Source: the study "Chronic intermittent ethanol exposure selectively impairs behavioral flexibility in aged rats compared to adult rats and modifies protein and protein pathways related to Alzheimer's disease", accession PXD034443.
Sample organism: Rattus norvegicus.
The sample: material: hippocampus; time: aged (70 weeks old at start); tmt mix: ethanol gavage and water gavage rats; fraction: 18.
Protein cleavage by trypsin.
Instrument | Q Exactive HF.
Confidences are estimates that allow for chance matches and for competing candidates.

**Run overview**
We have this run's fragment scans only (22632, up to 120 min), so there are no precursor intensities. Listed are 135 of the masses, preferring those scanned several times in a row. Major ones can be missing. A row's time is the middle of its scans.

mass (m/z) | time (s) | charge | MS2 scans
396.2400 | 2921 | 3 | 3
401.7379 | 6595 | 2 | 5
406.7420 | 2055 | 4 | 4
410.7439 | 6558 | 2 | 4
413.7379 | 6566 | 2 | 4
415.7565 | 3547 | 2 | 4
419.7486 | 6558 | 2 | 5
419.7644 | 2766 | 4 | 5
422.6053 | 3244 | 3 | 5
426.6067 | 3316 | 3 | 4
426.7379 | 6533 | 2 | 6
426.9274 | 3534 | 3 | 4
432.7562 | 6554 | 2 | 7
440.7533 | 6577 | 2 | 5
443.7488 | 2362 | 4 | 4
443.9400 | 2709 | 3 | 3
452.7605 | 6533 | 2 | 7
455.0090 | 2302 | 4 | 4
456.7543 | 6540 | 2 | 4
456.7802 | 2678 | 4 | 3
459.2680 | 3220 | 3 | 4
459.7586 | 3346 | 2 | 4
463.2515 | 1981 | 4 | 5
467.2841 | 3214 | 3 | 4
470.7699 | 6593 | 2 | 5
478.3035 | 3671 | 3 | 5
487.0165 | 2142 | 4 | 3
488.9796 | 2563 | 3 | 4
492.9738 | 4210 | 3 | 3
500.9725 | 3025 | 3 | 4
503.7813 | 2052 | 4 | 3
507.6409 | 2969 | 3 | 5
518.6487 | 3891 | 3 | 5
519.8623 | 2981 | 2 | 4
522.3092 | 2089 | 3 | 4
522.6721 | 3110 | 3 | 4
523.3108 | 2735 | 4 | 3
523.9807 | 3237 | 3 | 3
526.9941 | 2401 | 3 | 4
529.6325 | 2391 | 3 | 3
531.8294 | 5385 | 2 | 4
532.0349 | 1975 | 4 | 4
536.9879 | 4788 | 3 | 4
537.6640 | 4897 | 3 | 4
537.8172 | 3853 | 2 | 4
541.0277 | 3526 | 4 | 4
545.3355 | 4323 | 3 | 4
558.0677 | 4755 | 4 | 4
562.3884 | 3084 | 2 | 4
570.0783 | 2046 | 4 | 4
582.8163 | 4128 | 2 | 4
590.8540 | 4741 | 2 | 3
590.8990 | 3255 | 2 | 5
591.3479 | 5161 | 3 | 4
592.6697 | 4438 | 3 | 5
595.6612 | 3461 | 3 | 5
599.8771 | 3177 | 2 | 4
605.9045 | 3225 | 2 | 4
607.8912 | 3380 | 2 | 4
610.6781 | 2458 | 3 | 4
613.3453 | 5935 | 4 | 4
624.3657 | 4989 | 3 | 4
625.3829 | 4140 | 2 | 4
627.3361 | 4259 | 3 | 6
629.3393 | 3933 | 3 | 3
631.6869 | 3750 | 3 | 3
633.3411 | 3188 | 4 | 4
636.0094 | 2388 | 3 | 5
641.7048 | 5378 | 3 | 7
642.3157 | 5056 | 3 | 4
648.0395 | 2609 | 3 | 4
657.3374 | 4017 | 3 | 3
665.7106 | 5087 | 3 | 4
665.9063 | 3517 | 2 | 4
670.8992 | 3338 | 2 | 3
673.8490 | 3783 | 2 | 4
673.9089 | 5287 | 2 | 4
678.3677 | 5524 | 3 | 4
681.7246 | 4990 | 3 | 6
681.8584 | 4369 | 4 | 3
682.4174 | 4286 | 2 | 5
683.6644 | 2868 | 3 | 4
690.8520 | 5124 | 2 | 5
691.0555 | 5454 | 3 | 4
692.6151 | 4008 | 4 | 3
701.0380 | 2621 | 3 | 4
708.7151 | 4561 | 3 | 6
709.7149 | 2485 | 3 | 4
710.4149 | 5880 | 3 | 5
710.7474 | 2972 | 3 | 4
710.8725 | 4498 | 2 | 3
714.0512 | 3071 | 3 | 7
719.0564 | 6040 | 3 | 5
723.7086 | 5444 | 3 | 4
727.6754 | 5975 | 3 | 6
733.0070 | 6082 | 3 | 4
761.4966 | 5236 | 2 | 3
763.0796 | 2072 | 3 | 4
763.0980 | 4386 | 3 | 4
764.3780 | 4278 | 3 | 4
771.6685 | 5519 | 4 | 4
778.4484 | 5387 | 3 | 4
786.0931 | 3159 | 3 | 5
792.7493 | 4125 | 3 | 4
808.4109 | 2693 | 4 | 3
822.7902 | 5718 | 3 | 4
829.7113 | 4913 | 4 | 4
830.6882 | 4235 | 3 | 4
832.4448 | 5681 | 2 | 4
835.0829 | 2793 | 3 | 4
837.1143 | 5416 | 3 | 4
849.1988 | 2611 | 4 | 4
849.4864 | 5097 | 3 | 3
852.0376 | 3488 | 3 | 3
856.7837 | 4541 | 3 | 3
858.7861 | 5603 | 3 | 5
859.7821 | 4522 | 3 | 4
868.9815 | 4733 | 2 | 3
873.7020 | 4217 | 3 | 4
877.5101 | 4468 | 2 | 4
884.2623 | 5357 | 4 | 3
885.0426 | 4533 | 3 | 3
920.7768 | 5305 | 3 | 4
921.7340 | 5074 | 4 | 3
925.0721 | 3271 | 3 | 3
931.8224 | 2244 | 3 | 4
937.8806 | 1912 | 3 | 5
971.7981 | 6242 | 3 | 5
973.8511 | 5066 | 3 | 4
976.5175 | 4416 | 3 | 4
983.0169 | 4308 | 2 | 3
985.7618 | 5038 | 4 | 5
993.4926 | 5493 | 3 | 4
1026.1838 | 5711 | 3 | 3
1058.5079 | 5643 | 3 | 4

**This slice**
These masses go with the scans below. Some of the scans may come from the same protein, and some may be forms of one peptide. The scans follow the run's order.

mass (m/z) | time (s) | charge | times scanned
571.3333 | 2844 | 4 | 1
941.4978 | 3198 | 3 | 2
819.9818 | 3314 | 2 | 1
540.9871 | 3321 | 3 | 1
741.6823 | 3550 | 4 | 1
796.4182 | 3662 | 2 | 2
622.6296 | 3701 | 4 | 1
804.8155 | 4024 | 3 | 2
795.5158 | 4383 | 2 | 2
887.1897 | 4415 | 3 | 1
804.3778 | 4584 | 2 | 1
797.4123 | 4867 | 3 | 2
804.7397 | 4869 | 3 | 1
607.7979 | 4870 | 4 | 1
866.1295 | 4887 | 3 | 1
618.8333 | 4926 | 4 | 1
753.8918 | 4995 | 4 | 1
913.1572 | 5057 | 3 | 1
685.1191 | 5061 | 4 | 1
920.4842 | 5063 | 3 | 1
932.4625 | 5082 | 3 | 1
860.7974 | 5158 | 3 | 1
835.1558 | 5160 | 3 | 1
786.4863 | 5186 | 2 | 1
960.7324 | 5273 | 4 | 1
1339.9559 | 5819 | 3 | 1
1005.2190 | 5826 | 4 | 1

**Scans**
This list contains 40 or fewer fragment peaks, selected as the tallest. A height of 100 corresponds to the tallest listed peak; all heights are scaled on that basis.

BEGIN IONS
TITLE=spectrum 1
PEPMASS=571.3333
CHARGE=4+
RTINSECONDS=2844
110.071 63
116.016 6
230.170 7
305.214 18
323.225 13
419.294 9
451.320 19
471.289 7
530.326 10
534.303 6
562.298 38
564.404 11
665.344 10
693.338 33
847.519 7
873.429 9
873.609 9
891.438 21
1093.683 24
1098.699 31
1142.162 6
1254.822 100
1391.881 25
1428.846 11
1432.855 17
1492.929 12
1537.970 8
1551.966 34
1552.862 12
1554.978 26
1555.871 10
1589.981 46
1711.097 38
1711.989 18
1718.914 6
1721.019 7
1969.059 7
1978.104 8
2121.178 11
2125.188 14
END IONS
Annotation: y1 +K[TMTpro] at 451.320 | y2 +L at 564.404 | y5 +PLV at 873.609 | y8 +PQR at 1254.822 | y9 +H at 1391.881 | y10 +T at 1492.929 | y11 +P at 1589.981 | y12 +M at 1721.019 | b2 +[TMTpro]-PC[Carbamidomethyl] at 562.298 | b3 +M at 693.338 | b5 +PT at 891.438 | b12 at 1718.914 | b5-H2O at 873.429 | a2 at 534.303 | a3 at 665.344 | immonium H at 110.071 | cleaved tag at 305.214
Peptide: [TMTpro]-PC[Carbamidomethyl]MPTHPQRPLVLK[TMTpro] - 0.99
Protein: Signal transducer and activator of transcription (Stat1, F1M9D6)

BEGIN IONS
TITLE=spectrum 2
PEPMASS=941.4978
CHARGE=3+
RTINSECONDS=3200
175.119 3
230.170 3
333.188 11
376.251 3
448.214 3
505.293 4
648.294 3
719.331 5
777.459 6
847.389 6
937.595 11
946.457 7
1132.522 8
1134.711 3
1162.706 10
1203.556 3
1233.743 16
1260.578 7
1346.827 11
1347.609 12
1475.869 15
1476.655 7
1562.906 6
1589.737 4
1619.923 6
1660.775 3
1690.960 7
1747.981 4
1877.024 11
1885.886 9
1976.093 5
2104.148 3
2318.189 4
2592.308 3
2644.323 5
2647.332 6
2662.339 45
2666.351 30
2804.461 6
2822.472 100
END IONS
Annotation: y1 +R at 175.119 | y3 +AS at 333.188 | y4 +D at 448.214 | y6 +AE at 648.294 | y7 +A at 719.331 | y8 +Q at 847.389 | y9 +V at 946.457 | y11 +GE at 1132.522 | y12 +A at 1203.556 | y13 +G at 1260.578 | y14 +S at 1347.609 | y15 +E at 1476.655 | y16 +L at 1589.737 | y17 +A at 1660.775 | y20 +PGA at 1885.886 | y21 +K[TMTpro] at 2318.189 | b1 +[TMTpro]-A at 376.251 | b2 +E at 505.293 | b3 +K[TMTpro] at 937.595 | b6 +PGA at 1162.706 | b7 +A at 1233.743 | b8 +L at 1346.827 | b9 +E at 1475.869 | b10 +S at 1562.906 | b11 +G at 1619.923 | b12 +A at 1690.960 | b13 +G at 1747.981 | b14 +E at 1877.024 | b15 +V at 1976.093 | b16 +Q at 2104.148 | a6 at 1134.711 | precursor at 2822.472
Peptide: [TMTpro]-AEK[TMTpro]PGAALESGAGEVQAAEDASR - 0.99
Protein: APC membrane recruitment protein 2 (Amer2, A0A0G2JWK6)

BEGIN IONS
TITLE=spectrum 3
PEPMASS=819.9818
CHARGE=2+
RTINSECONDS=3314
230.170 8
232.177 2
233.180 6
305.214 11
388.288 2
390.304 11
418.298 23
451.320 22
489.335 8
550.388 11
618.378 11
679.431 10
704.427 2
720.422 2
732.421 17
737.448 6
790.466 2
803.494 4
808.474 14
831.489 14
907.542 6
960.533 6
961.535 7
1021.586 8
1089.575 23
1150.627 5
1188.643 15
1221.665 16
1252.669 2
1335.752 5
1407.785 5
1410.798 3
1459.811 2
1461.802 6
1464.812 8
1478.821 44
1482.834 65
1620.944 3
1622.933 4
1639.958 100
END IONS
Annotation: y1 +K[TMTpro] at 451.320 | y2 +V at 550.388 | y3 +E at 679.431 | y4 +E at 808.474 | y5 +V at 907.542 | y6 +N at 1021.586 | y7 +E at 1150.627 | y8 +A at 1221.665 | b1 +[TMTpro]-I at 418.298 | b2 +A at 489.335 | b3 +E at 618.378 | b4 +N at 732.421 | b5 +V at 831.489 | b6 +E at 960.533 | b7 +E at 1089.575 | b8 +V at 1188.643 | y4-H2O at 790.466 | a1 at 390.304 | a4 at 704.427 | a5 at 803.494 | cleaved tag at 305.214
Peptide: [TMTpro]-IAENVEEVK[TMTpro] - 0.99
Protein: Syntaxin-1A (Stx1a, P32851)

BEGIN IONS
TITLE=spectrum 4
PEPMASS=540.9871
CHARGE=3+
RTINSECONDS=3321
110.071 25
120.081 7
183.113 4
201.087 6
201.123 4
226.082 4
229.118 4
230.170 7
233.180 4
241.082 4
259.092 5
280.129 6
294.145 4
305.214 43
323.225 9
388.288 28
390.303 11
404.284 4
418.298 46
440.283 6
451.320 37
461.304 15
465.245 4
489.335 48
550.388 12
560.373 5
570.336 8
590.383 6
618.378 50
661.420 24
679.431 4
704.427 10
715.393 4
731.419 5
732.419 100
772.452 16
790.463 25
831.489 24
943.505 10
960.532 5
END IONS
Against scan 3, this peptide measures about 18.01 Da lighter. Shared peaks include that scan's b1, b2, b3, b4, b5, b6, y1 and y2. Shifted by that mass: that scan's y3 to 661.420, y4 to 790.463.
Annotation: y1 +K[TMTpro] at 451.320 | y2 +V at 550.388 | y3 +E[Dehydrated] at 661.420 | y4 +E at 790.463 | b1 +[TMTpro]-I at 418.298 | b2 +A at 489.335 | b3 +E at 618.378 | b4 +N at 732.419 | b5 +V at 831.489 | b6 +E at 960.532 | y4-H2O at 772.452 | b4-NH3 at 715.393 | b6-NH3 at 943.505 | a1 at 390.303 | a3 at 590.383 | a4 at 704.427 | AE internal at 201.087 | VE-CO internal at 201.123 | VE internal at 229.118 | EE[Dehydrated] internal at 241.082 | cleaved tag at 305.214
Peptide: [TMTpro]-IAENVEE[Dehydrated]VK[TMTpro] - 0.80; or [TMTpro]-IAENVE[Dehydrated]EVK[TMTpro] - 0.05
The peaks do not settle the modification site.
Protein: Syntaxin-1A (Stx1a, P32851)

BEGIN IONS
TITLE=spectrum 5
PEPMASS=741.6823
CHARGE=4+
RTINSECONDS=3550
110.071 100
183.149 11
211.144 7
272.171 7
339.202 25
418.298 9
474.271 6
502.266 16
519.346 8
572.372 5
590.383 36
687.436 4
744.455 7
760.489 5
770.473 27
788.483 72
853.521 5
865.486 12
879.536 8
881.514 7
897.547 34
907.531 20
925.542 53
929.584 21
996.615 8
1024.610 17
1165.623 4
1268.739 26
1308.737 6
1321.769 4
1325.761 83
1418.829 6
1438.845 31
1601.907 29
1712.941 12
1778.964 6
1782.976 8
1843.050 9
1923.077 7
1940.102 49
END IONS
Annotation: y2 +PR at 272.171 | y5 +PQK[TMTpro] at 929.584 | y8 +PNQ at 1268.739 | y9 +G at 1325.761 | y10 +I at 1438.845 | y11 +Y at 1601.907 | y12^2 +Q at 865.486 | y13 +L at 1843.050 | y14 +P at 1940.102 | b1 +[TMTpro]-I at 418.298 | b2 +T at 519.346 | b3 +A at 590.383 | b4 +P at 687.436 | b5 +T at 788.483 | b6 +H at 925.542 | b7 +V at 1024.610 | y9-NH3 at 1308.737 | y12-NH3 at 1712.941 | y14-NH3 at 1923.077 | b3-H2O at 572.372 | b5-H2O at 770.473 | b6-H2O at 907.531 | a5 at 760.489 | a6 at 897.547 | a7 at 996.615 | PL-CO internal at 183.149 | PL internal at 211.144 | PLQ internal at 339.202 | PLQY internal at 502.266 | immonium H at 110.071
Peptide: [TMTpro]-ITAPTHVPLQYIGPNQPQK[TMTpro]PR - 0.99
Protein: Serine--tRNA ligase, mitochondrial (Sars2, D3ZM09)

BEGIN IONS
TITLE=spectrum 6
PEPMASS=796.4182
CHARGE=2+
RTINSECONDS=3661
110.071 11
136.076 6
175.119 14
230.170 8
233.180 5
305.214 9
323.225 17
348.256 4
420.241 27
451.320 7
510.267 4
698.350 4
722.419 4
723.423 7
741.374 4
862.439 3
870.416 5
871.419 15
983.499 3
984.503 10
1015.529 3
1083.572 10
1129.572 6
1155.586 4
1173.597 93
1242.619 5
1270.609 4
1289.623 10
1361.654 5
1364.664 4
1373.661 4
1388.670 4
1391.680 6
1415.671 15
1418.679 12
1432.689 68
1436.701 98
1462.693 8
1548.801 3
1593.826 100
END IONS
Annotation: y1 +R at 175.119 | y4 +YTA at 510.267 | y6 +LV at 722.419 | b1 +[TMTpro]-N[Deamidated] at 420.241 | b4 +GTY at 741.374 | b5 +E at 870.416 | b6 +L at 983.499 | immonium Y at 136.076 | cleaved tag at 305.214
Peptide: [TMTpro]-N[Deamidated]GTYELVYTAR - 0.85; or none of these - 0.15
Protein: Tripartite motif-containing protein 3 (Trim3, O70277)

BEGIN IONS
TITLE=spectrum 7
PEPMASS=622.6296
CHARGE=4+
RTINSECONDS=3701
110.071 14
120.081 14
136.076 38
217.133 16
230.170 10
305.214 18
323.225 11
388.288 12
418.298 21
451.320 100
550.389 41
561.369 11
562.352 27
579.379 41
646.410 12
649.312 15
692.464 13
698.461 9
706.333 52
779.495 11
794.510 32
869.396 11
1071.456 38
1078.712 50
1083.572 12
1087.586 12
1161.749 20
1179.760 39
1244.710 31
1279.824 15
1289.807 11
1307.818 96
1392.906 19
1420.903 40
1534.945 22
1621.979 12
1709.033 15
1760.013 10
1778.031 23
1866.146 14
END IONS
Annotation: y1 +K[TMTpro] at 451.320 | y2 +Q at 579.379 | y3 +L at 692.464 | y4 +S at 779.495 | b1 +[TMTpro]-I at 418.298 | b3 +ID at 646.410 | b4 +K[TMTpro] at 1078.712 | b5 +T at 1179.760 | b6 +Q at 1307.818 | b7 +L at 1420.903 | b8 +N at 1534.945 | b9 +S at 1621.979 | y2-H2O at 561.369 | y2-NH3 at 562.352 | b5-H2O at 1161.749 | b6-H2O at 1289.807 | b11-H2O at 1778.031 | a6 at 1279.824 | a7 at 1392.906 | cleaved tag at 305.214
Peptide: [TMTpro]-IIDK[TMTpro]TQLNSSSLQK[TMTpro] - 0.99
Protein: Serine/threonine-protein kinase MARK2 (Mark2, O08679)

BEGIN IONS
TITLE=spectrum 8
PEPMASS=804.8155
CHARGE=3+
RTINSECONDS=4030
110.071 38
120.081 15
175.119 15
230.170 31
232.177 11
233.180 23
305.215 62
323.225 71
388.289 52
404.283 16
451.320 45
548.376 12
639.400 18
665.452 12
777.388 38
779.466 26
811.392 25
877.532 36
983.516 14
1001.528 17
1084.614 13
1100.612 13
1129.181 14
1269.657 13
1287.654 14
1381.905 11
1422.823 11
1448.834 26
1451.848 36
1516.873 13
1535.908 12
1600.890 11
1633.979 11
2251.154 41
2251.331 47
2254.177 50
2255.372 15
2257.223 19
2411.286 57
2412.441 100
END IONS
Annotation: none
Peptide: no reliable match

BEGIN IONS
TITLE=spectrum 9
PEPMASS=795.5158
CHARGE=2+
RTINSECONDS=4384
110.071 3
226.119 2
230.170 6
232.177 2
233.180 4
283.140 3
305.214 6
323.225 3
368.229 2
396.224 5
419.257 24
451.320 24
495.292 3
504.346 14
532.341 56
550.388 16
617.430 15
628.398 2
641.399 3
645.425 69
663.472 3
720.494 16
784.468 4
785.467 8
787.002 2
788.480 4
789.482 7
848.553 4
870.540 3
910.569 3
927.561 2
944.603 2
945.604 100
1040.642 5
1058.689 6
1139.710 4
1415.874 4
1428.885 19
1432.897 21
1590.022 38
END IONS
Annotation: y1 +K[TMTpro] at 451.320 | y2 +V at 550.388 | y3 +I at 663.472 | y4 +G at 720.494 | y5 +Q at 848.553 | y6 +P at 945.604 | y7 +I at 1058.689 | b1 +[TMTpro]-N at 419.257 | b2 +L at 532.341 | b3 +I at 645.425 | b5 +PQ at 870.540 | b6 +G at 927.561 | b7 +I at 1040.642 | b8 +V at 1139.710 | b3-NH3 at 628.398 | a2 at 504.346 | a3 at 617.430 | precursor-NH3^2 at 787.002 | precursor at 1590.022 | PQ internal at 226.119 | PQG internal at 283.140 | IPQG internal at 396.224 | PQGIV internal at 495.292 | cleaved tag at 305.214
Peptide: [TMTpro]-NLIPQGIVK[TMTpro] - 0.99
Protein: Tumor suppressor 2, mitochondrial calcium regulator (Tusc2, D3Z8Q5)

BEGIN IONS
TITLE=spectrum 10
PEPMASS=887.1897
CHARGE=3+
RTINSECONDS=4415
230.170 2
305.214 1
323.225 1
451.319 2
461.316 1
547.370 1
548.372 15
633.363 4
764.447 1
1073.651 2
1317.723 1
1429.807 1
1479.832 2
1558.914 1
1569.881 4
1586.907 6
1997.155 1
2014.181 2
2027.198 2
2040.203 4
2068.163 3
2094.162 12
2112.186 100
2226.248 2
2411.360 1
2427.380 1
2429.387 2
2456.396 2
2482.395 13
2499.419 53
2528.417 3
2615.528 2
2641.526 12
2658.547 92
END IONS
Annotation: y1 +K[TMTpro] at 451.319 | y2 +P at 548.372 | y4 +TD at 764.447 | y7 +PLV at 1073.651 | y16 at 2027.198 | b1 +[TMTpro]-R at 461.316 | b3 +GD at 633.363 | b10 at 1317.723 | b12 +IR at 1586.907 | b16 at 1997.155 | b17 +D at 2112.186 | b12-NH3 at 1569.881 | b17-H2O at 2094.162 | a12 at 1558.914 | cleaved tag at 305.214
Peptide: [TMTpro]-RGDVLAAWSGIRPLVTDPK[TMTpro] - 0.90
Protein: Glycerol-3-phosphate dehydrogenase, mitochondrial (Gpd2, P35571)

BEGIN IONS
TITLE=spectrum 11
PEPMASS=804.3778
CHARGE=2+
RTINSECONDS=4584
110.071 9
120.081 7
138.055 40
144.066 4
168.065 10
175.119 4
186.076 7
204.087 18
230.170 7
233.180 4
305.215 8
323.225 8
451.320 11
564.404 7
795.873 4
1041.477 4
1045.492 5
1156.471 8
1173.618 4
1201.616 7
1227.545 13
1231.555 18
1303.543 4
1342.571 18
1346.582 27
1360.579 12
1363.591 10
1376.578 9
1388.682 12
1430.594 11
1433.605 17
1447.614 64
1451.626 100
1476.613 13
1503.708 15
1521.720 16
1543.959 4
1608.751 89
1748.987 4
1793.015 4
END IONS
Annotation: y11 at 1156.471 | b8 at 1201.616 | a8 at 1173.618 | precursor-NH3^2 at 795.873 | immonium F at 120.081 | cleaved tag at 305.215
Peptide: [TMTpro]-FGSNINLEADDS, carrying a sodium ion in place of a proton (+21.982 Da) at an undetermined site - 0.40; or none of these - 0.60
Protein: Prefoldin subunit 4 (Pfdn4, M0R5N4), if the peptide is right

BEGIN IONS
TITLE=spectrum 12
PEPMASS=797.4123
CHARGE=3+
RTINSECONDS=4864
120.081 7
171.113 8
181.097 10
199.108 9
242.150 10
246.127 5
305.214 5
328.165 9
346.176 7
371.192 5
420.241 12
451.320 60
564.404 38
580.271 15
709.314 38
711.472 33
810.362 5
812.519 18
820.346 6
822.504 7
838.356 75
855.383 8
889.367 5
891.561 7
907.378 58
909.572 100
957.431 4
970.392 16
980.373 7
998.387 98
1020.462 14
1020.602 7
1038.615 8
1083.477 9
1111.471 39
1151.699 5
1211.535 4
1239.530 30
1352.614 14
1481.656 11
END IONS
Annotation: y1 +K[TMTpro] at 451.320 | y2 +I at 564.404 | y3 +F at 711.472 | y4 +T at 812.519 | y5 +P at 909.572 | y6 +E at 1038.615 | y7 +L at 1151.699 | b1 +[TMTpro]-D at 420.241 | b2 +C[Carbamidomethyl] at 580.271 | b3 +E at 709.314 | b4 +E at 838.356 | b5 +C[Carbamidomethyl] at 998.387 | b6 +I at 1111.471 | b7 +Q at 1239.530 | b8 +L at 1352.614 | b9 +E at 1481.656 | y5-H2O at 891.561 | y6-H2O at 1020.602 | b4-H2O at 820.346 | b5-H2O at 980.373 | a4 at 810.362 | a5 at 970.392 | a6 at 1083.477 | a7 at 1211.535 | PT-CO internal at 171.113 | PT-H2O internal at 181.097 | PT internal at 199.108 | IQ internal at 242.150 | PTF-H2O internal at 328.165 | PTF internal at 346.176 | QLE internal at 371.192 | immonium F at 120.081 | cleaved tag at 305.214
Peptide: [TMTpro]-DC[Carbamidomethyl]EEC[Carbamidomethyl]IQLEPTFIK[TMTpro] - 0.99
Protein: Stress-induced-phosphoprotein 1 (Stip1, O35814)

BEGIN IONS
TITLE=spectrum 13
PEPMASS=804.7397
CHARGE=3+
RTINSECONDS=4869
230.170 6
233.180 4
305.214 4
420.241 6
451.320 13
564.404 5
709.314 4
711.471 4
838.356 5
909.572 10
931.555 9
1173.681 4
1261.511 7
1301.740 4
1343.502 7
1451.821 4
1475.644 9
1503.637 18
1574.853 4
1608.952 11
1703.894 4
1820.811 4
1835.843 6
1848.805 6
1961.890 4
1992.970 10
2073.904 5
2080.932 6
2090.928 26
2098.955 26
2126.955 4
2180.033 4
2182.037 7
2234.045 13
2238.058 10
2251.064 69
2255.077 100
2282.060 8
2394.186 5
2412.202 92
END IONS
Relative to scan 12, the neutral mass is about 21.98 Da heavier. Shared peaks include that scan's b1, b3, b4, y1, y2, y3 and y5. Shifted by that mass: scan 12's b9 to 1503.637, y7 to 1173.681.
Annotation: y1 +K[TMTpro] at 451.320 | y2 +I at 564.404 | y3 +F at 711.471 | y5 +PT at 909.572 | y7 +LE[Cation:Na] at 1173.681 | y8 +Q at 1301.740 | y10 +C[Carbamidomethyl]I at 1574.853 | y11 +E at 1703.894 | y13 +C[Carbamidomethyl]E at 1992.970 | b1 +[TMTpro]-D at 420.241 | b3 +C[Carbamidomethyl]E at 709.314 | b4 +E at 838.356 | b9 at 1503.637 | b12 +PTF at 1848.805 | b13 +I at 1961.890 | a9 at 1475.644 | a12 at 1820.811 | precursor at 2412.202 | cleaved tag at 305.214
Peptide: [TMTpro]-DC[Carbamidomethyl]EEC[Carbamidomethyl]IQLEPTFIK[TMTpro], carrying a sodium ion in place of a proton (+21.982 Da) at an undetermined site - 0.90
Protein: Stress-induced-phosphoprotein 1 (Stip1, O35814)

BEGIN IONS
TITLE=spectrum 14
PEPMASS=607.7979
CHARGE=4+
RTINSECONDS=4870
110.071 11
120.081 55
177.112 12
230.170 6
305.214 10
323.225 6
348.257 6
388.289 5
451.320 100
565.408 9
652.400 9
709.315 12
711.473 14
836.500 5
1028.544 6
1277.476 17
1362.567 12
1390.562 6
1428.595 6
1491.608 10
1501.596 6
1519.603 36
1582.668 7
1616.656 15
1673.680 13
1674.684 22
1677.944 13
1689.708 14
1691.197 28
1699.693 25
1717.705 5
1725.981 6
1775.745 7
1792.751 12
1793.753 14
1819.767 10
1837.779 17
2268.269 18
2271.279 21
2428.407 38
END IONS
Against scan 12, the neutral mass is about 37.95 Da heavier. The peaks in common include that scan's b3, y1 and y3. Moved by the same mass: that scan's b7 to 1277.476, b8 to 1390.562, b9 to 1519.603.
Annotation: y1 +K[TMTpro] at 451.320 | y3 +FI at 711.473 | b3 +[TMTpro]-DC[Carbamidomethyl]E at 709.315 | b7 at 1277.476 | b8 +L at 1390.562 | b9 +E at 1519.603 | b10 +P at 1616.656 | b11 +T at 1717.705 | b9-H2O at 1501.596 | b11-H2O at 1699.693 | a8 at 1362.567 | a9 at 1491.608 | a11 at 1689.708 | immonium F at 120.081 | cleaved tag at 305.214
Peptide: [TMTpro]-DC[Carbamidomethyl]EEC[Carbamidomethyl]IQLEPTFIK[TMTpro] + a calcium ion in place of two protons (+37.947 Da) (site open) - 0.90
Protein: Stress-induced-phosphoprotein 1 (Stip1, O35814)

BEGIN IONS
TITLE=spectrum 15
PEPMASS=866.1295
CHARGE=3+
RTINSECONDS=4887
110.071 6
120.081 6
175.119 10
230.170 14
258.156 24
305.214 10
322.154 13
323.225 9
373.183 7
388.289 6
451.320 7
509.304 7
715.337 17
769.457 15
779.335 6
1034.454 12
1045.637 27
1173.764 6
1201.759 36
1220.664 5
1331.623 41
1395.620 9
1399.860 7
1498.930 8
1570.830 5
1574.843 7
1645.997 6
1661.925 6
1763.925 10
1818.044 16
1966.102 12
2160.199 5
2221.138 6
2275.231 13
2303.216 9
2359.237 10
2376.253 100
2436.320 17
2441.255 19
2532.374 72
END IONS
Annotation: y1 +R at 175.119 | y2 +M[Oxidation] at 322.154 | y6 at 779.335 | y12 at 1395.620 | b2 +[TMTpro]-GF at 509.304 | b4 +FI at 769.457 | b5 +K[TMTpro] at 1201.759 | b7 +PT at 1399.860 | b8 +V at 1498.930 | b9 +F at 1645.997 | b11 +GN[Deamidated] at 1818.044 | b14 +VQD at 2160.199 | b15 +D at 2275.231 | y2-CH4SO at 258.156 | y3-CH4SO at 373.183 | y6-CH4SO at 715.337 | y9-CH4SO at 1034.454 | y12-CH4SO at 1331.623 | y13-CH4SO at 1763.925 | a5 at 1173.764 | immonium F at 120.081 | cleaved tag at 305.214
Peptide: [TMTpro]-GFFIK[TMTpro]PTVFGN[Deamidated]VQDDM[Oxidation]R - 0.98
Protein: Aldehyde dehydrogenase X, mitochondrial (Aldh1b1, Q66HF8)

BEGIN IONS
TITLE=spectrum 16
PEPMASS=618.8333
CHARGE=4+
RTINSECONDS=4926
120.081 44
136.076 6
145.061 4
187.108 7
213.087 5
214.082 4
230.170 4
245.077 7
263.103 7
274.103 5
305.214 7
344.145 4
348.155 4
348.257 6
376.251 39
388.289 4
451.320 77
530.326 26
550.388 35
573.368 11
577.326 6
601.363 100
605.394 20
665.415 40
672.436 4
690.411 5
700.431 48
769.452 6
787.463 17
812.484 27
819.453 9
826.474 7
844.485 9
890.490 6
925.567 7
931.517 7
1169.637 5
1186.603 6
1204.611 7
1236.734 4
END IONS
Annotation: y1 +K[TMTpro] at 451.320 | y2 +V at 550.388 | y3 +D at 665.415 | y4 +F at 812.484 | y5 +L at 925.567 | y7 +DE at 1169.637 | b1 +[TMTpro]-A at 376.251 | b3 +PG at 530.326 | b4 +A at 601.363 | b5 +V at 700.431 | b6 +S at 787.463 | b7 +G at 844.485 | b8 +S at 931.517 | b11 +SGE at 1204.611 | b6-H2O at 769.452 | b7-H2O at 826.474 | b11-H2O at 1186.603 | a1 at 348.257 | a4 at 573.368 | a5 at 672.436 | SG internal at 145.061 | VS internal at 187.108 | DE internal at 245.077 | FD internal at 263.103 | SGE internal at 274.103 | EVD internal at 344.145 | immonium F at 120.081 | cleaved tag at 305.214
Peptide: [TMTpro]-APGAVSGSSGEVDELFDVK[TMTpro] - 0.99
Protein: Coatomer subunit epsilon (Cope, A6KA59)

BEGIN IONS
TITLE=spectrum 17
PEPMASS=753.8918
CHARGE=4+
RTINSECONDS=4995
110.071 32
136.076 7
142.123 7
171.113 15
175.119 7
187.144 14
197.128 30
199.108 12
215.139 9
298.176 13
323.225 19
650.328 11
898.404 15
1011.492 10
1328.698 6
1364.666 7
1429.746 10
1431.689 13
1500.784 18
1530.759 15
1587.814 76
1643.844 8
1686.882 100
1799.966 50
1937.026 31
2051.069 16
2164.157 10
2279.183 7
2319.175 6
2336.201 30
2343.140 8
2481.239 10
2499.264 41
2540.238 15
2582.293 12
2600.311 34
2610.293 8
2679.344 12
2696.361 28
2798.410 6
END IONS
Annotation: none
Peptide: no reliable match

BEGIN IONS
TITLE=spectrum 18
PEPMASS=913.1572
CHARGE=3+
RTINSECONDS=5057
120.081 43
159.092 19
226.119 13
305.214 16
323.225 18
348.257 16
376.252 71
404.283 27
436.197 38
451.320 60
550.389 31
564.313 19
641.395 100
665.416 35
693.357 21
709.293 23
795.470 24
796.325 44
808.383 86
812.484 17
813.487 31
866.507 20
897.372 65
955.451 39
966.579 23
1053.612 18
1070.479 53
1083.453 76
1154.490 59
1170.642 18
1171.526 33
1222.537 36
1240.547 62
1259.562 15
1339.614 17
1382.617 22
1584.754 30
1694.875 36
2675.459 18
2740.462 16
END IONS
Relative to scan 16, the neutral mass is about 265.15 Da heavier. The peaks in common include scan 16's b1, y1, y2, y3 and y4. Moved by the same mass: that scan's b3 to 795.470 (b6 here), b4 to 866.507 (b7 here).
Annotation: y1 +K[TMTpro] at 451.320 | y2 +V at 550.389 | y3 +D at 665.416 | y4 +F at 812.484 | b1 +[TMTpro]-A at 376.252 | b4 +PPA at 641.395 | b6 +PG at 795.470 | b7 +A at 866.507 | a1 at 348.257 | APG internal at 226.119 | immonium F at 120.081 | cleaved tag at 305.214
Peptide: [TMTpro]-APPAPGAVSGSSGEVDELFDVK[TMTpro] - 0.90
Protein: Coatomer subunit epsilon (Cope, A6KA59)

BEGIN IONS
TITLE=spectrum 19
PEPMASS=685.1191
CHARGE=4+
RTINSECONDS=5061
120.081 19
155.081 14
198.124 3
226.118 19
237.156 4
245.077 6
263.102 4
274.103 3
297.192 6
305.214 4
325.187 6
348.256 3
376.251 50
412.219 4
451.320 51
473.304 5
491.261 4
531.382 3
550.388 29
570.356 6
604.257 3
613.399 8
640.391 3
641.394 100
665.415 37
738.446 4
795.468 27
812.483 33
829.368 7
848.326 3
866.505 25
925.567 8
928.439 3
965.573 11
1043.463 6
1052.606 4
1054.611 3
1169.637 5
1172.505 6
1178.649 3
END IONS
Same neutral mass as scan 18, at another charge and at about the same time. The peaks in common include that scan's b1, b4, b6, b7, y1, y2, y3 and y4.
Annotation: y1 +K[TMTpro] at 451.320 | y2 +V at 550.388 | y3 +D at 665.415 | y4 +F at 812.483 | y5 +L at 925.567 | y6 +E at 1054.611 | y7 +D at 1169.637 | b1 +[TMTpro]-A at 376.251 | b2 +P at 473.304 | b3 +P at 570.356 | b4 +A at 641.394 | b5 +P at 738.446 | b6 +G at 795.468 | b7 +A at 866.505 | b8 +V at 965.573 | b9 +S at 1052.606 | b11-H2O at 1178.649 | a1 at 348.256 | a4 at 613.399 | PG internal at 155.081 | APG internal at 226.118 | DE internal at 245.077 | FD internal at 263.102 | SGE internal at 274.103 | PGAV internal at 325.187 | PGAVS internal at 412.219 | PPAPGA internal at 491.261 | immonium F at 120.081 | cleaved tag at 305.214
Peptide: [TMTpro]-APPAPGAVSGSSGEVDELFDVK[TMTpro] - 0.99
Protein: Coatomer subunit epsilon (Cope, A6KA59)

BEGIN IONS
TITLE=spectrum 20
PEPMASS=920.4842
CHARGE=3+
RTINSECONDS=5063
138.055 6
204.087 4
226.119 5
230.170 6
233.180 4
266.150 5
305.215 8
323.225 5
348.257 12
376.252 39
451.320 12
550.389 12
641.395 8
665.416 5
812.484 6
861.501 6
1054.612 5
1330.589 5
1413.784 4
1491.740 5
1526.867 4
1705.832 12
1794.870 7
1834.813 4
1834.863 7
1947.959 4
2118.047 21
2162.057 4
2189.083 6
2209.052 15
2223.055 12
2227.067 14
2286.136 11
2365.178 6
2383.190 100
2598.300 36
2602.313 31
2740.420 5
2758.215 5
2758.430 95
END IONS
Annotation: y1 +K[TMTpro] at 451.320 | y2 +V at 550.389 | y3 +D at 665.416 | y4 +F at 812.484 | y6 +EL at 1054.612 | y14 at 1794.870 | b1 +[TMTpro]-A at 376.252 | b4 +PPA at 641.395 | b14 at 1491.740 | b16 +VD at 1705.832 | b17 +E at 1834.863 | b18 +L at 1947.959 | a1 at 348.257 | APG internal at 226.119 | PPA internal at 266.150 | cleaved tag at 305.215
Peptide: [TMTpro]-APPAPGAVSGSSGEVDELFDVK[TMTpro] with a sodium ion in place of a proton (+21.982 Da); the site is not settled - 0.40; or none of these - 0.60
Protein: Coatomer subunit epsilon (Cope, A6KA59), if the peptide is right

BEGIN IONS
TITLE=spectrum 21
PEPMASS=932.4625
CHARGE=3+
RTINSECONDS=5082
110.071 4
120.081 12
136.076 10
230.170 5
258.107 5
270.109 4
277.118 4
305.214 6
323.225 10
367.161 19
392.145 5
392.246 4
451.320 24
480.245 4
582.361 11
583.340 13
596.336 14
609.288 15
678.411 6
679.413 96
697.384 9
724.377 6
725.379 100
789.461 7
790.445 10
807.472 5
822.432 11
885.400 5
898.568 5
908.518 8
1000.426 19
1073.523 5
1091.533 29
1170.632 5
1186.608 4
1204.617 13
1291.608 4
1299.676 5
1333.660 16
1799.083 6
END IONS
Annotation: y1 +K[TMTpro] at 451.320 | y2 +M at 582.361 | y3 +P at 679.413 | y4 +Q at 807.472 | y5 +T at 908.518 | y7 +DY at 1186.608 | b1 +[TMTpro]-S at 392.246 | b3 +GF at 596.336 | b4 +E at 725.379 | b5 +P at 822.432 | b8 +PGD at 1091.533 | b9 +I at 1204.617 | b10 +E at 1333.660 | y4-H2O at 789.461 | y4-NH3 at 790.445 | b8-H2O at 1073.523 | a4 at 697.384 | PGD internal at 270.109 | FE internal at 277.118 | PPGD internal at 367.161 | FED internal at 392.145 | PPGDI internal at 480.245 | PPGDIE internal at 609.288 | immonium F at 120.081 | immonium Y at 136.076 | cleaved tag at 305.214
Peptide: [TMTpro]-SGFEPPGDIEFEDYTQPMK[TMTpro] - 0.99
Protein: Formin-binding protein 1 (Fnbp1, Q8R511)

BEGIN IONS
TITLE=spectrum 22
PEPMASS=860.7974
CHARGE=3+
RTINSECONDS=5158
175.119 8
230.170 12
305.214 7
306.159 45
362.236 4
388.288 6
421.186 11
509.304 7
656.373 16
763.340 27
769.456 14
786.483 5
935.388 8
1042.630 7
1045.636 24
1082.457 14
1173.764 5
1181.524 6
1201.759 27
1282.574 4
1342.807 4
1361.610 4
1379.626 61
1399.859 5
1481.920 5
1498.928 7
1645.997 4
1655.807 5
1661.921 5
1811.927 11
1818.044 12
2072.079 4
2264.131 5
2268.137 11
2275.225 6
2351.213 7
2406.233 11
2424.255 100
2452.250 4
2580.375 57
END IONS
Against scan 15, this peptide measures about 16.00 Da lighter. The peaks in common include scan 15's b4, b5, b7, b8, b9, b11, b15 and y1. Moved by the same mass: that scan's y2 to 306.159, y6 to 763.340, y12 to 1379.626.
Annotation: y1 +R at 175.119 | y2 +M at 306.159 | y3 +D at 421.186 | y6 +VQD at 763.340 | y8 +GN[Deamidated] at 935.388 | y9 +F at 1082.457 | y10 +V at 1181.524 | y11 +T at 1282.574 | y12 +P at 1379.626 | y13 +K[TMTpro] at 1811.927 | y15 +FI at 2072.079 | b1 +[TMTpro]-G at 362.236 | b2 +F at 509.304 | b3 +F at 656.373 | b4 +I at 769.456 | b5 +K[TMTpro] at 1201.759 | b7 +PT at 1399.859 | b8 +V at 1498.928 | b9 +F at 1645.997 | b11 +GN[Deamidated] at 1818.044 | b15 at 2275.225 | y12-H2O at 1361.610 | a5 at 1173.764 | precursor at 2580.375 | cleaved tag at 305.214
Peptide: [TMTpro]-GFFIK[TMTpro]PTVFGN[Deamidated]VQDDMR - 0.98
Protein: Aldehyde dehydrogenase X, mitochondrial (Aldh1b1, Q66HF8)

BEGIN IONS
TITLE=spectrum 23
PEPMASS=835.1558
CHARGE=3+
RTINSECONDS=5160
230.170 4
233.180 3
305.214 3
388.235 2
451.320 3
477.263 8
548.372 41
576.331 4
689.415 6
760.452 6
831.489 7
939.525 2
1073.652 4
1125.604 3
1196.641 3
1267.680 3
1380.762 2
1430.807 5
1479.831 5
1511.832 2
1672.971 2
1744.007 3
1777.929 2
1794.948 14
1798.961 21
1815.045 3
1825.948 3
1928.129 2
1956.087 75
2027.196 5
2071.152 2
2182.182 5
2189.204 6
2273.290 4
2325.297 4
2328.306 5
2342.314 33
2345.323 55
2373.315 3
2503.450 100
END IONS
Against scan 10, this peptide measures about 156.10 Da lighter. Shared peaks include scan 10's y1, y2, y7 and y16. Shifted by that mass: that scan's b3 to 477.263 (b2 here), b12 to 1430.807 (b11 here), b17 to 1956.087 (b16 here).
Annotation: y1 +K[TMTpro] at 451.320 | y2 +P at 548.372 | y7 at 1073.652 | y12 at 1672.971 | y13 +A at 1744.007 | y14 +A at 1815.045 | y15 +L at 1928.129 | y16 +V at 2027.196 | b2 +[TMTpro]-GD at 477.263 | b3 +V at 576.331 | b4 +L at 689.415 | b5 +A at 760.452 | b6 +A at 831.489 | b11 at 1430.807 | b16 at 1956.087 | precursor at 2503.450 | cleaved tag at 305.214
Peptide: [TMTpro]-GDVLAAWSGIRPLVTDPK[TMTpro] - 0.90
Protein: Glycerol-3-phosphate dehydrogenase, mitochondrial (Gpd2, P35571)

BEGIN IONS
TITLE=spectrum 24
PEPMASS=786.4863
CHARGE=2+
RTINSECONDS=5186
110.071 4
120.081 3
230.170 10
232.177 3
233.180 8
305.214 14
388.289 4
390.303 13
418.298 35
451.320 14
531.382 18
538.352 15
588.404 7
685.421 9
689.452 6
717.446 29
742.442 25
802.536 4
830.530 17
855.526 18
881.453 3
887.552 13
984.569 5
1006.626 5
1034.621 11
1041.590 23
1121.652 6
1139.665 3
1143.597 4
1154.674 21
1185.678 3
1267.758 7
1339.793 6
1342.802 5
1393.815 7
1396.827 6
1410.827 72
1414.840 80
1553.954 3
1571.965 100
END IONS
Annotation: y1 +K[TMTpro] at 451.320 | y2 +S at 538.352 | y3 +F at 685.421 | y4 +G at 742.442 | y5 +L at 855.526 | y6 +E at 984.569 | y7 +G at 1041.590 | y8 +L at 1154.674 | b1 +[TMTpro]-L at 418.298 | b2 +L at 531.382 | b3 +G at 588.404 | b4 +E at 717.446 | b5 +L at 830.530 | b6 +G at 887.552 | b7 +F at 1034.621 | b8 +S at 1121.652 | a1 at 390.303 | a4 at 689.452 | a5 at 802.536 | a7 at 1006.626 | precursor at 1571.965 | immonium F at 120.081 | cleaved tag at 305.214
Peptide: [TMTpro]-LLGELGFSK[TMTpro] - 0.99
Protein: ribonucleoside-diphosphate reductase (Rrm2b, D4ADQ1)

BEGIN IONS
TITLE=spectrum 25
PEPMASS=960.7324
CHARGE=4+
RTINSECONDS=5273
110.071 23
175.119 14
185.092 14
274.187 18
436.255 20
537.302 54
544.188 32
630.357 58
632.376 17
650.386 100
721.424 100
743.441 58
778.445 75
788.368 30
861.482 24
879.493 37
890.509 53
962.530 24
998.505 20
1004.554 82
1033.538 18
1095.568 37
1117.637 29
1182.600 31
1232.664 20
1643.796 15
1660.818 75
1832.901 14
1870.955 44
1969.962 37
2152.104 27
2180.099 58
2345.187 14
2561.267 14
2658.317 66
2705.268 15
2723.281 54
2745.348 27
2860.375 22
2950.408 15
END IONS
Annotation: y1 +R at 175.119 | y2 +V at 274.187 | y5 +LNE at 630.357 | y6 +I at 743.441 | y7 +F at 890.509 | y8 +N at 1004.554 | y9 +I at 1117.637 | y10 +D at 1232.664 | y14 at 1660.818 | y16 +PI at 1870.955 | y20 at 2345.187 | y22 +TD at 2561.267 | y23 +P at 2658.317 | y24 +S at 2745.348 | y25 +D at 2860.375 | b1 +[TMTpro]-M at 436.255 | b2 +T at 537.302 | b3 +I at 650.386 | b4 +A at 721.424 | b5 +G at 778.445 | b6 +T at 879.493 | b8 +TD at 1095.568 | b9 +S at 1182.600 | b15 at 1832.901 | b16 +H at 1969.962 | b18 +PI at 2180.099 | b23 at 2723.281 | b25 +IN at 2950.408 | y14-NH3 at 1643.796 | b3-H2O at 632.376 | b6-H2O at 861.482 | b7-H2O at 962.530 | b23-H2O at 2705.268 | a18 at 2152.104 | SP internal at 185.092 | PSEDD internal at 544.188 | immonium H at 110.071
Peptide: [TMTpro]-MTIAGTTDSPTDVTHHPIPSEDDINFILNEVR - 0.99
Protein: Glycerol-3-phosphate dehydrogenase, mitochondrial (Gpd2, P35571)

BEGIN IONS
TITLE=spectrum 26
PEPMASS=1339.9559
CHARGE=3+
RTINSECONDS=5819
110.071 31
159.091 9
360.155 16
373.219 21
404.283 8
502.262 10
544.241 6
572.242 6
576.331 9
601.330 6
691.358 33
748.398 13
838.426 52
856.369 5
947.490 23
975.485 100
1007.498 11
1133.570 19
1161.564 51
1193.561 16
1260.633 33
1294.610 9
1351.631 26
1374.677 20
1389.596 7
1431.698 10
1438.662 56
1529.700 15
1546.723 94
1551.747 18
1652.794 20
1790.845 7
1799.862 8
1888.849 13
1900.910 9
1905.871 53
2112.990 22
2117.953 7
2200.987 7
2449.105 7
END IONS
Annotation: y3 +PTR at 373.219 | y4 +E at 502.262 | y5 +V at 601.330 | y6 +F at 748.398 | y8 +C[Carbamidomethyl]V at 1007.498 | y10 +GE at 1193.561 | y11 +T at 1294.610 | y12 +G at 1351.631 | y13 +S at 1438.662 | y14 +I at 1551.747 | y15 +T at 1652.794 | y16 +F at 1799.862 | y17 +T at 1900.910 | y19 +PD at 2112.990 | b1 +[TMTpro]-V at 404.283 | b3 +GD at 576.331 | b4 +D at 691.358 | b5 +F at 838.426 | b6 +H at 975.485 | b7 +W at 1161.564 | b8 +V at 1260.633 | b9 +N at 1374.677 | b10 +G at 1431.698 | b11 +D at 1546.723 | b13 +PF at 1790.845 | b14 +D at 1905.871 | b16 +PD at 2117.953 | b11-NH3 at 1529.700 | b14-NH3 at 1888.849 | b17-H2O at 2200.987 | b19-H2O at 2449.105 | a6 at 947.490 | a7 at 1133.570 | DPF internal at 360.155 | immonium H at 110.071 | immonium W at 159.091
Peptide: [TMTpro]-VGDDFHWVNGDPFDPDTFTISGTGEC[Carbamidomethyl]VFVEPTR - 0.99
Protein: C-type lectin domain family 2 member L (Clec2l, Q0ZCA7)

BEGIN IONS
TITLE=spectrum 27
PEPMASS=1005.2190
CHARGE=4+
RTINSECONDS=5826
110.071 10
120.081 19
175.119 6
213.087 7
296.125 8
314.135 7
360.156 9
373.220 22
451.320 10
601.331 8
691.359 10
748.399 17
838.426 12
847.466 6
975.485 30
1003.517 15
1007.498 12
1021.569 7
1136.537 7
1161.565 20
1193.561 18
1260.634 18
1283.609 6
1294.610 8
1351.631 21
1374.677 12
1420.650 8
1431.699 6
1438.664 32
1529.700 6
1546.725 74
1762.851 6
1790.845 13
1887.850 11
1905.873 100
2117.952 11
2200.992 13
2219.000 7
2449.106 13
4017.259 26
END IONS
The same neutral mass as scan 26, at another charge and at about the same time. The peaks in common include scan 26's y3, y5, y6, y8, y10, y11, y12 and y13.
Annotation: y1 +R at 175.119 | y3 +PT at 373.220 | y5 +VE at 601.331 | y6 +F at 748.399 | y7 +V at 847.466 | y8 +C[Carbamidomethyl] at 1007.498 | y9 +E at 1136.537 | y10 +G at 1193.561 | y11 +T at 1294.610 | y12 +G at 1351.631 | y13 +S at 1438.664 | b4 at 691.359 | b5 +F at 838.426 | b6 +H at 975.485 | b7 +W at 1161.565 | b8 +V at 1260.634 | b9 +N at 1374.677 | b10 +G at 1431.699 | b11 +D at 1546.725 | b13 +PF at 1790.845 | b14 +D at 1905.873 | b16 +PD at 2117.952 | b17 +T at 2219.000 | y13-H2O at 1420.650 | b11-NH3 at 1529.700 | b14-H2O at 1887.850 | b17-H2O at 2200.992 | b19-H2O at 2449.106 | a13 at 1762.851 | DP internal at 213.087 | PDT-H2O internal at 296.125 | PDT internal at 314.135 | DPF internal at 360.156 | immonium H at 110.071 | immonium F at 120.081
Peptide: [TMTpro]-VGDDFHWVNGDPFDPDTFTISGTGEC[Carbamidomethyl]VFVEPTR - 0.99
Protein: C-type lectin domain family 2 member L (Clec2l, Q0ZCA7)

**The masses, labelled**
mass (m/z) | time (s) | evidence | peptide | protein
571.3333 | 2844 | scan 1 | [TMTpro]-PC[Carbamidomethyl]MPTHPQRPLVLK[TMTpro] | Stat1
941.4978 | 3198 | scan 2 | [TMTpro]-AEK[TMTpro]PGAALESGAGEVQAAEDASR | Amer2
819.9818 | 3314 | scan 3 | [TMTpro]-IAENVEEVK[TMTpro] | Stx1a
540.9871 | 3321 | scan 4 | [TMTpro]-IAENVEE[Dehydrated]VK[TMTpro] (site uncertain) | Stx1a
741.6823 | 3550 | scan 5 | [TMTpro]-ITAPTHVPLQYIGPNQPQK[TMTpro]PR | Sars2
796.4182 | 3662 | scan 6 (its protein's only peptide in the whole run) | [TMTpro]-N[Deamidated]GTYELVYTAR | Trim3 (rests on one peptide)
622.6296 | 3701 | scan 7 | [TMTpro]-IIDK[TMTpro]TQLNSSSLQK[TMTpro] | Mark2
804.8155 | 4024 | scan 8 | unassigned | -
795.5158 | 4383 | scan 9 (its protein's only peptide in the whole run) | [TMTpro]-NLIPQGIVK[TMTpro] | Tusc2 (rests on one peptide)
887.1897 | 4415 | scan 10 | [TMTpro]-RGDVLAAWSGIRPLVTDPK[TMTpro] | Gpd2
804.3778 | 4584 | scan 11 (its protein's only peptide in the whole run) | [TMTpro]-FGSNINLEADDS + a sodium ion in place of a proton (+21.982 Da) (site open) (only a guess) | Pfdn4, if the peptide is right (rests on one peptide)
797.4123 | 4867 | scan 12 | [TMTpro]-DC[Carbamidomethyl]EEC[Carbamidomethyl]IQLEPTFIK[TMTpro] | Stip1
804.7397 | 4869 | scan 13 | [TMTpro]-DC[Carbamidomethyl]EEC[Carbamidomethyl]IQLEPTFIK[TMTpro] with a sodium ion in place of a proton (+21.982 Da); the site is not settled | Stip1
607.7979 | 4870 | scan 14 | [TMTpro]-DC[Carbamidomethyl]EEC[Carbamidomethyl]IQLEPTFIK[TMTpro] and a calcium ion in place of two protons (+37.947 Da), position not fixed by the fragments | Stip1
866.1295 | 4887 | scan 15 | [TMTpro]-GFFIK[TMTpro]PTVFGN[Deamidated]VQDDM[Oxidation]R | Aldh1b1
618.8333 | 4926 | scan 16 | [TMTpro]-APGAVSGSSGEVDELFDVK[TMTpro] | Cope
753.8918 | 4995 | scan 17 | unassigned | -
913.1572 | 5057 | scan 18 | [TMTpro]-APPAPGAVSGSSGEVDELFDVK[TMTpro] | Cope
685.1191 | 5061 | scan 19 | [TMTpro]-APPAPGAVSGSSGEVDELFDVK[TMTpro] | Cope
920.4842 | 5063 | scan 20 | [TMTpro]-APPAPGAVSGSSGEVDELFDVK[TMTpro], carrying a sodium ion in place of a proton (+21.982 Da) at an undetermined site (only a guess) | Cope, if the peptide is right
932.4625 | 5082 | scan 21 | [TMTpro]-SGFEPPGDIEFEDYTQPMK[TMTpro] | Fnbp1
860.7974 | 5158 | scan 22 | [TMTpro]-GFFIK[TMTpro]PTVFGN[Deamidated]VQDDMR | Aldh1b1
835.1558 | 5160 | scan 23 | [TMTpro]-GDVLAAWSGIRPLVTDPK[TMTpro] | Gpd2
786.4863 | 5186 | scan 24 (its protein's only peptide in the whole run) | [TMTpro]-LLGELGFSK[TMTpro] | Rrm2b (rests on one peptide)
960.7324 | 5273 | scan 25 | [TMTpro]-MTIAGTTDSPTDVTHHPIPSEDDINFILNEVR | Gpd2
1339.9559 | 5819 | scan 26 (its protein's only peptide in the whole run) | [TMTpro]-VGDDFHWVNGDPFDPDTFTISGTGEC[Carbamidomethyl]VFVEPTR | Clec2l (rests on one peptide)
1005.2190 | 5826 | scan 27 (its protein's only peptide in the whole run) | [TMTpro]-VGDDFHWVNGDPFDPDTFTISGTGEC[Carbamidomethyl]VFVEPTR | Clec2l (rests on one peptide)

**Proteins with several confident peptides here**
- Scans 10, 23 and 25: 3 peptides of Glycerol-3-phosphate dehydrogenase, mitochondrial (Gpd2, P35571). These scans cover residues 349-380 and 391-409 of its 727 residues.
- Scans 16, 18 and 19: 2 peptides of Coatomer subunit epsilon (Cope, A6KA59). These scans cover residues 2-23 of its 340 residues. Scan 20 may belong here too.